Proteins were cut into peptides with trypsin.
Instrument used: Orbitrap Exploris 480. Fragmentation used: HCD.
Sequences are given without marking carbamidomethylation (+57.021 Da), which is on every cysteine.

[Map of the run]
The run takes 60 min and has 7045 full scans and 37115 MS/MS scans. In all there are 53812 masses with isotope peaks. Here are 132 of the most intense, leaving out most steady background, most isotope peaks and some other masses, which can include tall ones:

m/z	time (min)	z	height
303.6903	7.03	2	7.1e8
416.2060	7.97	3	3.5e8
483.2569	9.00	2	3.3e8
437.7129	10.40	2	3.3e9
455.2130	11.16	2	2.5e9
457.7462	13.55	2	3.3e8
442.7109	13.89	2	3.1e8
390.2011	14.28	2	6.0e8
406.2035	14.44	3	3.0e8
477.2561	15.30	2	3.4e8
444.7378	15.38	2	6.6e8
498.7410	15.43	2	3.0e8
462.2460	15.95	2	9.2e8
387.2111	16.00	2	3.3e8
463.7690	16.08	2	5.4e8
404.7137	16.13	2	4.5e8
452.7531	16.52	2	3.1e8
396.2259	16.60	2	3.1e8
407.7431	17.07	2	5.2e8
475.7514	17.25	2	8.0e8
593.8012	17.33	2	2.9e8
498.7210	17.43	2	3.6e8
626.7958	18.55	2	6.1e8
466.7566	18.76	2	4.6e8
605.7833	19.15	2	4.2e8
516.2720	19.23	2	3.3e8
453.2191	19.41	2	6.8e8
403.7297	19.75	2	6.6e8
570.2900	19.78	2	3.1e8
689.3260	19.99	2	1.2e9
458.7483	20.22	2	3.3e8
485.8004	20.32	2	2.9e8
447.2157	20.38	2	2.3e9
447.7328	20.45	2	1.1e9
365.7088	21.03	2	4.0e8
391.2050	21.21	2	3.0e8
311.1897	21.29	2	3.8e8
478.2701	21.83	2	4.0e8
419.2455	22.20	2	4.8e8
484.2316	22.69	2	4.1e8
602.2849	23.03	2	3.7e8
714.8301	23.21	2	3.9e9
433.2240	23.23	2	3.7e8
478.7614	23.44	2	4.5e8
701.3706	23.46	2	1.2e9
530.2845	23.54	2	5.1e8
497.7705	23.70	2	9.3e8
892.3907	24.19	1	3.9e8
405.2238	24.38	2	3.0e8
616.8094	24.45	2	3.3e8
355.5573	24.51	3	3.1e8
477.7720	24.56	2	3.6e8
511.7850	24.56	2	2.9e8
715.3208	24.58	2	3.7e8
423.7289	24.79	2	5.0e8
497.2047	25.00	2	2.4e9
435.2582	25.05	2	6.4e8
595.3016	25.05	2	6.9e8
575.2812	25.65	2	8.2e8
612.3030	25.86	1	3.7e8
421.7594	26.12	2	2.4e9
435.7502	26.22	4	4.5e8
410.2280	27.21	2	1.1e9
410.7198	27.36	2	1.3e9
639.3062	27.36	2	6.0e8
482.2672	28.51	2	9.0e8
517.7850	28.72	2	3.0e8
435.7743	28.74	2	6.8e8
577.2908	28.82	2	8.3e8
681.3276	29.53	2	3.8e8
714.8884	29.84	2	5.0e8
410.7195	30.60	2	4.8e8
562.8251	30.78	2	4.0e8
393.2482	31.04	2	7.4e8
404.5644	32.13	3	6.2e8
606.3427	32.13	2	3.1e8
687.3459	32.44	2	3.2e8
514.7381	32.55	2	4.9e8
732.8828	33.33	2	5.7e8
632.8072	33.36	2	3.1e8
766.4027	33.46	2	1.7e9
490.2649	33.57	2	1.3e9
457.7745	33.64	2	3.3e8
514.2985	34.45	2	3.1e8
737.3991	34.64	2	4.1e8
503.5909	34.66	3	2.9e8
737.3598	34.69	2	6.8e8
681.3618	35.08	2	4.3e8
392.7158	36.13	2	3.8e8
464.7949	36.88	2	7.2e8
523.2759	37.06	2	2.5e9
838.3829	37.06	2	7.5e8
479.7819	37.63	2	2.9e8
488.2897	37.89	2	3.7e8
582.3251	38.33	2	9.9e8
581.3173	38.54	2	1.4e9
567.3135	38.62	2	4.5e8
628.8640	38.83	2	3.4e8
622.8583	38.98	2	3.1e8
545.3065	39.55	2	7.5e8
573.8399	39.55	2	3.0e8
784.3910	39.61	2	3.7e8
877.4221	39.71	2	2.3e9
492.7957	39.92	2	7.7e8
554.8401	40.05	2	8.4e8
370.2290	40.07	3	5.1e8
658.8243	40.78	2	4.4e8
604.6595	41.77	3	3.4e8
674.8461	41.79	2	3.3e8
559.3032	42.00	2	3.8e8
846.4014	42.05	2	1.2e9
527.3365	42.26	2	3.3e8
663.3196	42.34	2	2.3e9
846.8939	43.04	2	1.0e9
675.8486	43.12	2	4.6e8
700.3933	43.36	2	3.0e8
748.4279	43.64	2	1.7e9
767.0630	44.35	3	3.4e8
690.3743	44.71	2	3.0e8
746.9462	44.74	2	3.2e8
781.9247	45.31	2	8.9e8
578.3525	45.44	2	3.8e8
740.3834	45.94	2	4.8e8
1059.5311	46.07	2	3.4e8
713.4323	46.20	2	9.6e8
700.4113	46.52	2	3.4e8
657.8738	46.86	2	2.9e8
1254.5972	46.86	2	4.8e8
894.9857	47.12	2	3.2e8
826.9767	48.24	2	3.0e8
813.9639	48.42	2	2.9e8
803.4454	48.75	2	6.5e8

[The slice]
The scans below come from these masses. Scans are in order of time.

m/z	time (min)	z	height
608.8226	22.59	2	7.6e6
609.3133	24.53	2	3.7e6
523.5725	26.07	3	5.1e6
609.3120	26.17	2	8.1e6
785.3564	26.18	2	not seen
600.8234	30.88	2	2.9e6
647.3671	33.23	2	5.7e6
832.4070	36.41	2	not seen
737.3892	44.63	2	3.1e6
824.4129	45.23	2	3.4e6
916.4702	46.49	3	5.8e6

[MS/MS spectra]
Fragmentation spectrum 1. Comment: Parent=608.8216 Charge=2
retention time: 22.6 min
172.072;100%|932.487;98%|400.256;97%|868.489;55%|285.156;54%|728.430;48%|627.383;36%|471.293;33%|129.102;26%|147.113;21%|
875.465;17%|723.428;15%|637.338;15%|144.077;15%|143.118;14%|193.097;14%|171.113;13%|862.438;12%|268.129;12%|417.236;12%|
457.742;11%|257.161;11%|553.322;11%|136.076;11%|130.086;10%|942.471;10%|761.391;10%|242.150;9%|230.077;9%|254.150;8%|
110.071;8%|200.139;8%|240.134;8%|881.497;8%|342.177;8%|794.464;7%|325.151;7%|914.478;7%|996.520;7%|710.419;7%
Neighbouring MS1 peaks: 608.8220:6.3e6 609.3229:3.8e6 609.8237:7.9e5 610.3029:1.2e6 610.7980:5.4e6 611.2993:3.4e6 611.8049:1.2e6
Ranked matches: {"NGIGM(ox)TGVAPGVK": 0.99}
Peak labels: {"147.11": "y1", "400.26": "y4", "471.29": "y5", "627.38": "y7", "728.43": "y8", "875.47": "y9", "932.49": "y10", "172.07": "b2", "285.16": "b3", "342.18": "b4", "129.10": "y1-18", "130.09": "y1-17", "710.42": "y8-18", "868.49": "y10-64", "914.48": "y10-18", "457.74": "y10-18^2+", "268.13": "b3-17", "325.15": "b4-17", "144.08": "a2", "257.16": "a3", "143.12": "internal GI-28", "171.11": "internal GI", "254.15": "internal PGV"}

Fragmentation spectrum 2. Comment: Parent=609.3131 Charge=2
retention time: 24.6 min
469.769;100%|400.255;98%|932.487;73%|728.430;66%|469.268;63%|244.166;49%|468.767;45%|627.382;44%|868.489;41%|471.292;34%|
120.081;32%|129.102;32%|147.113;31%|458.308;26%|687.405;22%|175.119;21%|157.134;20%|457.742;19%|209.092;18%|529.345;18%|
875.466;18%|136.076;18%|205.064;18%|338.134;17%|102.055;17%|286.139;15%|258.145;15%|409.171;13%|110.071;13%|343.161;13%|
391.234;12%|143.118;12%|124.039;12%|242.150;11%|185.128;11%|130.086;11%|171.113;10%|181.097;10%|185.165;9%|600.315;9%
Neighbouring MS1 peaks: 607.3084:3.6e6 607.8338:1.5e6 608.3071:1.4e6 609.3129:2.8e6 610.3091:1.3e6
Against scan 1, the neutral mass is about 0.98 Da heavier. Shared peaks include that scan's y1, y4, y5, y7, y8, y9 and y10. Moved by the same mass: scan 1's b3 to 286.14, b4 to 343.16.
Ranked matches: {"N(deam)GIGM(ox)TGVAPGVK": 0.95}
Peak labels: {"147.11": "y1", "400.26": "y4", "471.29": "y5", "627.38": "y7", "728.43": "y8", "875.47": "y9", "932.49": "y10", "286.14": "b3", "343.16": "b4", "129.10": "y1-18", "130.09": "y1-17", "868.49": "y10-64", "457.74": "y10-18^2+", "258.15": "a3"}

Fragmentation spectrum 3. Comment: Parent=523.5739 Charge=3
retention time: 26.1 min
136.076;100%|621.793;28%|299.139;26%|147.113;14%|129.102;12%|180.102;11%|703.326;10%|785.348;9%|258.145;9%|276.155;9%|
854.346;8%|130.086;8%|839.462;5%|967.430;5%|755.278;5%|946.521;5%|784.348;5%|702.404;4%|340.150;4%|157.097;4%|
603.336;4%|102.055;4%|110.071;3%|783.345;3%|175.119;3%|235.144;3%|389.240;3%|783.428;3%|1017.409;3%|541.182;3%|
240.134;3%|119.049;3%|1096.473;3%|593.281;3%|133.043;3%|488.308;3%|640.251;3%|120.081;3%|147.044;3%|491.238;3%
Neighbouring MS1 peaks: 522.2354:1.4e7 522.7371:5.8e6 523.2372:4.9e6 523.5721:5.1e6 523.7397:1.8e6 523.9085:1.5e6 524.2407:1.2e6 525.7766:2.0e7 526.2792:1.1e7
Ranked matches: {"YYGGCEHVDVIEK": 0.99}
Peak labels: {"147.11": "y1", "276.16": "y2", "389.24": "y3", "488.31": "y4", "603.34": "y5", "702.40": "y6", "839.46": "y7", "593.28": "y10^2+", "621.79": "y11^2+", "703.33": "y12^2+", "129.10": "y1-18", "130.09": "y1-17", "258.15": "y2-18", "299.14": "a2", "102.06": "E immonium", "110.07": "H immonium", "133.04": "C(cam) immonium", "136.08": "Y immonium"}

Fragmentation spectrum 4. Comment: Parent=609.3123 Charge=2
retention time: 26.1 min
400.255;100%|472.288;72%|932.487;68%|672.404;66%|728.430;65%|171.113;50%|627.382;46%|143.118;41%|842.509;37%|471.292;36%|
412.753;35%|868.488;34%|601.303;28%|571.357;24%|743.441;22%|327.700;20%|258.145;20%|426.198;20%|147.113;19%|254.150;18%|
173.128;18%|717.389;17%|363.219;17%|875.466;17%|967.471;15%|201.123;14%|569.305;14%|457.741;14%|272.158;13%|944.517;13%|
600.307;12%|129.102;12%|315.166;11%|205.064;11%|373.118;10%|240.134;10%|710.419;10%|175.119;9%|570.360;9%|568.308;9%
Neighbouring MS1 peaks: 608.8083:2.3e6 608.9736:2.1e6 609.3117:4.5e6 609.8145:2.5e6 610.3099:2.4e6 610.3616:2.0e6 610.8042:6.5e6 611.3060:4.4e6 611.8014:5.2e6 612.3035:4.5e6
The same precursor as scan 2, but 2 min later. The peaks in common include that scan's y1, y4, y5, y7, y8, y9 and y10.
Ranked matches: {"N(deam)GIGM(ox)TGVAPGVK": 0.95}
Peak labels: {"147.11": "y1", "400.26": "y4", "471.29": "y5", "570.36": "y6", "627.38": "y7", "728.43": "y8", "875.47": "y9", "932.49": "y10", "129.10": "y1-18", "710.42": "y8-18", "868.49": "y10-64", "457.74": "y10-18^2+", "426.20": "b5-64", "258.15": "a3", "600.31": "parent-18^2+", "254.15": "internal PGV"}

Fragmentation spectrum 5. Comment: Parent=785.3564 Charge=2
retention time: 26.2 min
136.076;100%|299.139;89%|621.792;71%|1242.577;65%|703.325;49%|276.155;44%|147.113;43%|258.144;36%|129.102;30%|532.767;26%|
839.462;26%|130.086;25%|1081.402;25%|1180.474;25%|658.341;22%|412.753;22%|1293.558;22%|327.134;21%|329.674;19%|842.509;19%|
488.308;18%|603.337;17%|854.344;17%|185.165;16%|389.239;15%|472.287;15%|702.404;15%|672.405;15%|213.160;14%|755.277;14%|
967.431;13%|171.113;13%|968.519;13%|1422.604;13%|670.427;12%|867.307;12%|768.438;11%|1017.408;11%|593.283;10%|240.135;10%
Ranked matches: {"YYGGCEHVDVIEK selected as M+1": 0.99}
Peak labels: {"147.11": "y1", "276.16": "y2", "389.24": "y3", "488.31": "y4", "603.34": "y5", "702.40": "y6", "839.46": "y7", "593.28": "y10^2+", "1242.58": "y11", "621.79": "y11^2+", "703.33": "y12^2+", "327.13": "b2", "867.31": "b7", "1081.40": "b9", "1180.47": "b10", "1293.56": "b11", "1422.60": "b12", "129.10": "y1-18", "130.09": "y1-17", "258.14": "y2-18", "299.14": "a2", "185.17": "internal VI-28", "213.16": "internal VI", "136.08": "Y immonium"}

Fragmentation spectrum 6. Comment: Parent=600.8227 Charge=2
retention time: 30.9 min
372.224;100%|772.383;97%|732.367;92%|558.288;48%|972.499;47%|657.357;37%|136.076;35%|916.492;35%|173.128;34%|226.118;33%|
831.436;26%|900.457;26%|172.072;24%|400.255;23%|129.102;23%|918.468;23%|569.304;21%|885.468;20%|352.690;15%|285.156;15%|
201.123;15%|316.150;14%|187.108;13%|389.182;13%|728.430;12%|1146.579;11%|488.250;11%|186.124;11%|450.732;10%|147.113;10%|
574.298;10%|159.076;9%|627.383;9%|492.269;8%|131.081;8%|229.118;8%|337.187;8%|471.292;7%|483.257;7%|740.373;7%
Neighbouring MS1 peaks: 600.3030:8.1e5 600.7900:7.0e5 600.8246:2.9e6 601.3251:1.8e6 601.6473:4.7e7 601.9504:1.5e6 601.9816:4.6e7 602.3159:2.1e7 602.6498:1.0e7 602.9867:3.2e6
Compared with scan 1, the neutral mass is about 16.00 Da lighter. Recurring here: scan 1's b2, b3, y1, y4, y5, y7 and y8. Shifted by that mass: scan 1's y10 to 916.49.
Ranked matches: {"NGIGMTGVAPGVK": 0.90}
Peak labels: {"147.11": "y1", "400.26": "y4", "471.29": "y5", "627.38": "y7", "728.43": "y8", "916.49": "y10", "172.07": "b2", "285.16": "b3", "129.10": "y1-18"}
Likely co-fragmented peptide: ASGKPAGYVSIDVGEPQK [z=3] - b2 159.08, y3 372.22, y5 558.29, b7 569.30, y6 657.36, b8 732.37, y7 772.38, b9 831.44, y8 885.47, b10 918.47, y9 972.50, b12 1146.58

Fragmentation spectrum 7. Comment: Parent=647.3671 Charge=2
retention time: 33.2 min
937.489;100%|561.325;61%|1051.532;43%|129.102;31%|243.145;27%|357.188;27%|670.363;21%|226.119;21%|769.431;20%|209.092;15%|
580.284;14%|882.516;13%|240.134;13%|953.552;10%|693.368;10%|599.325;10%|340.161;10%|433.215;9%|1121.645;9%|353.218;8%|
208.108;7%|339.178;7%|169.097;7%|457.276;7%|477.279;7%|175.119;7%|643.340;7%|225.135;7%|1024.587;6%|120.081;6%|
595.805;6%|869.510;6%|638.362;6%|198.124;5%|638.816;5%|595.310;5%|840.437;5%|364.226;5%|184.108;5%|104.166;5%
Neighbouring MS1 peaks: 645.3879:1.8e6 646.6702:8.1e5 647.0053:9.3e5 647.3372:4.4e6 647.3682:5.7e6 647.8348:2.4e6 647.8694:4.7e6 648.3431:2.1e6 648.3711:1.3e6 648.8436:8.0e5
Ranked matches: {"ATPAALVAHVTSR": 0.99}
Peak labels: {"175.12": "y1", "599.33": "y5", "670.36": "y6", "769.43": "y7", "882.52": "y8", "953.55": "y9", "477.28": "y9^2+", "1024.59": "y10", "1121.65": "y11", "561.33": "y11^2+", "638.36": "parent-18^2+", "240.13": "internal PAA", "353.22": "internal PAAL"}

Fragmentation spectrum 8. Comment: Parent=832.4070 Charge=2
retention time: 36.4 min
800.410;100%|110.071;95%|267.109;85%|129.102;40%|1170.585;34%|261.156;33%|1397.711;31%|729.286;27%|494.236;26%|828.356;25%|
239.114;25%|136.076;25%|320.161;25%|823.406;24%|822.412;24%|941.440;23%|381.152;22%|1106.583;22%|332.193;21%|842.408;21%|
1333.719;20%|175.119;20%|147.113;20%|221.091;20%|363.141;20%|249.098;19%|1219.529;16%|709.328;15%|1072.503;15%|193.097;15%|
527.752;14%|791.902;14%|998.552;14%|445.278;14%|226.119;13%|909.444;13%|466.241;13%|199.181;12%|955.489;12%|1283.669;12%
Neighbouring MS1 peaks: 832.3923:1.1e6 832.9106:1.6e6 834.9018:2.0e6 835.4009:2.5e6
Ranked matches: {"HENLGSALSYM(ox)LANK": 0.99}
Peak labels: {"147.11": "y1", "261.16": "y2", "332.19": "y3", "445.28": "y4", "842.41": "y7", "955.49": "y8", "1170.59": "y11", "1283.67": "y12", "1397.71": "y13", "267.11": "b2", "381.15": "b3", "494.24": "b4", "709.33": "b7", "822.41": "b8", "909.44": "b9", "1072.50": "b10", "129.10": "y1-18", "1106.58": "y11-64", "1333.72": "y13-64", "249.10": "b2-18", "363.14": "b3-18", "527.75": "b10-18^2+", "239.11": "a2", "466.24": "a4", "800.41": "parent-64^2+", "823.41": "parent-18^2+", "110.07": "H immonium", "136.08": "Y immonium"}

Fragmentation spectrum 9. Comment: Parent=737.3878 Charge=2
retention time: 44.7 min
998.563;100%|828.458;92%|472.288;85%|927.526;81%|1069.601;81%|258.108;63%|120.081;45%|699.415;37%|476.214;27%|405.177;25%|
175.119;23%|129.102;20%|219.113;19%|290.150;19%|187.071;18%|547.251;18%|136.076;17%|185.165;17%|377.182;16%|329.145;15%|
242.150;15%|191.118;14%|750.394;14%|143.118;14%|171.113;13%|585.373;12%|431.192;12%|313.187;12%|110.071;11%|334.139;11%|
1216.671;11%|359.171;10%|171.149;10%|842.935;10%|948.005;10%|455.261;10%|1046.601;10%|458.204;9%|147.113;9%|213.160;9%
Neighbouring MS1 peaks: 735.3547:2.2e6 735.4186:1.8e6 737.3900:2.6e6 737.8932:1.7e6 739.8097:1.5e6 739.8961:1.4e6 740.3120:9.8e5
Ranked matches: {"ADAFAAVENIPSIR": 0.99}
Peak labels: {"175.12": "y1", "472.29": "y4", "585.37": "y5", "699.42": "y6", "828.46": "y7", "927.53": "y8", "998.56": "y9", "1069.60": "y10", "1216.67": "y11", "187.07": "b2", "258.11": "b3", "405.18": "b4", "476.21": "b5", "547.25": "b6", "455.26": "y4-17", "458.20": "b5-18", "377.18": "a4", "143.12": "internal AV-28", "171.11": "internal AV", "191.12": "internal AF-28", "219.11": "internal AF", "242.15": "internal AAV", "290.15": "internal AFA", "334.14": "internal DAF", "120.08": "F immonium"}

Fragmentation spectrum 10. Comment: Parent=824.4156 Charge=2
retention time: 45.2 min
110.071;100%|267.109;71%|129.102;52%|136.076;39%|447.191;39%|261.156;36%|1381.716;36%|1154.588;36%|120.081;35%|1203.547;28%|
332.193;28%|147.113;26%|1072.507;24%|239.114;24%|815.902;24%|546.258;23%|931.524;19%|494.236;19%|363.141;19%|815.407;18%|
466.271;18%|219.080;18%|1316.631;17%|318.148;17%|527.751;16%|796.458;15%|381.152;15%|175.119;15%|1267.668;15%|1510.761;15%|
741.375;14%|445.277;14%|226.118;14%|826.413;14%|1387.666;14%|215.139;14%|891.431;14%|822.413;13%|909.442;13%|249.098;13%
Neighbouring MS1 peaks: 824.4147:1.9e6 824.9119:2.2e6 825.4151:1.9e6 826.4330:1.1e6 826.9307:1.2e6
Compared with scan 8, the neutral mass is about 15.98 Da lighter. Recurring here: that scan's b4, b8, b9, b10, y1, y2, y3 and y4. Shifted by that mass: scan 8's y7 to 826.41, y11 to 1154.59, y12 to 1267.67, y13 to 1381.72.
Ranked matches: {"HENLGSALSYMLANK": 0.90}
Peak labels: {"147.11": "y1", "261.16": "y2", "332.19": "y3", "445.28": "y4", "826.41": "y7", "1154.59": "y11", "1267.67": "y12", "1381.72": "y13", "1510.76": "y14", "267.11": "b2", "381.15": "b3", "494.24": "b4", "822.41": "b8", "909.44": "b9", "1072.51": "b10", "1203.55": "b11", "1316.63": "b12", "1387.67": "b13", "129.10": "y1-18", "249.10": "b2-18", "363.14": "b3-18", "891.43": "b9-18", "527.75": "b10-18^2+", "239.11": "a2", "815.41": "parent-18^2+", "815.90": "parent-17^2+", "110.07": "H immonium", "136.08": "Y immonium"}

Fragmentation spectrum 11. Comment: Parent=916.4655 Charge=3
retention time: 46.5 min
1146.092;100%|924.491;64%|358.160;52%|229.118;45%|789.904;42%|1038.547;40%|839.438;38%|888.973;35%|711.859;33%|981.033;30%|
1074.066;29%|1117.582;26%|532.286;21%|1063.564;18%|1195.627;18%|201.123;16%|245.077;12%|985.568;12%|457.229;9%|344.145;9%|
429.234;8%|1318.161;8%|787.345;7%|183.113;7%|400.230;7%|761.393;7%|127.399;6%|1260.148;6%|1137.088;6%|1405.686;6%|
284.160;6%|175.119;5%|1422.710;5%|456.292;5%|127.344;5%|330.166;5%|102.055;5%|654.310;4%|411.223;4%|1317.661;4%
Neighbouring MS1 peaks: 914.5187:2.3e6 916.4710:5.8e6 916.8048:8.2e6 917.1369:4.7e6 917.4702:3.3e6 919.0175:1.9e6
Ranked matches: {"LDEVGSADIAVVGVPFDTGVSYRPGAR": 0.90}
Peak labels: {"175.12": "y1", "400.23": "y4", "1063.56": "y10", "532.29": "y10^2+", "1422.71": "y13", "711.86": "y13^2+", "761.39": "y14^2+", "789.90": "y15^2+", "839.44": "y16^2+", "888.97": "y17^2+", "924.49": "y18^2+", "981.03": "y19^2+", "1038.55": "y20^2+", "1074.07": "y21^2+", "1117.58": "y22^2+", "1146.09": "y23^2+", "1195.63": "y24^2+", "1260.15": "y25^2+", "1317.66": "y26^2+", "229.12": "b2", "358.16": "b3", "457.23": "b4", "787.35": "b8", "1405.69": "y13-17", "1137.09": "y23-18^2+", "654.31": "b7-18", "201.12": "a2", "330.17": "a3", "429.23": "a4", "245.08": "internal DE", "344.15": "internal DEV", "102.06": "E immonium", "1318.16": "y26^2+ isotope"}

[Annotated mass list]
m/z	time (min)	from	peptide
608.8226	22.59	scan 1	NGIGM(ox)TGVAPGVK
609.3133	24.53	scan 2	N(deam)GIGM(ox)TGVAPGVK
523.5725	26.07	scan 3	YYGGCEHVDVIEK
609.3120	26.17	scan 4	N(deam)GIGM(ox)TGVAPGVK
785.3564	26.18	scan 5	YYGGCEHVDVIEK selected as M+1
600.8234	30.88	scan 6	NGIGMTGVAPGVK
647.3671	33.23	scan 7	ATPAALVAHVTSR
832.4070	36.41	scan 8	HENLGSALSYM(ox)LANK
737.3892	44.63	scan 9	ADAFAAVENIPSIR
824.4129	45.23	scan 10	HENLGSALSYMLANK
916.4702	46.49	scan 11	LDEVGSADIAVVGVPFDTGVSYRPGAR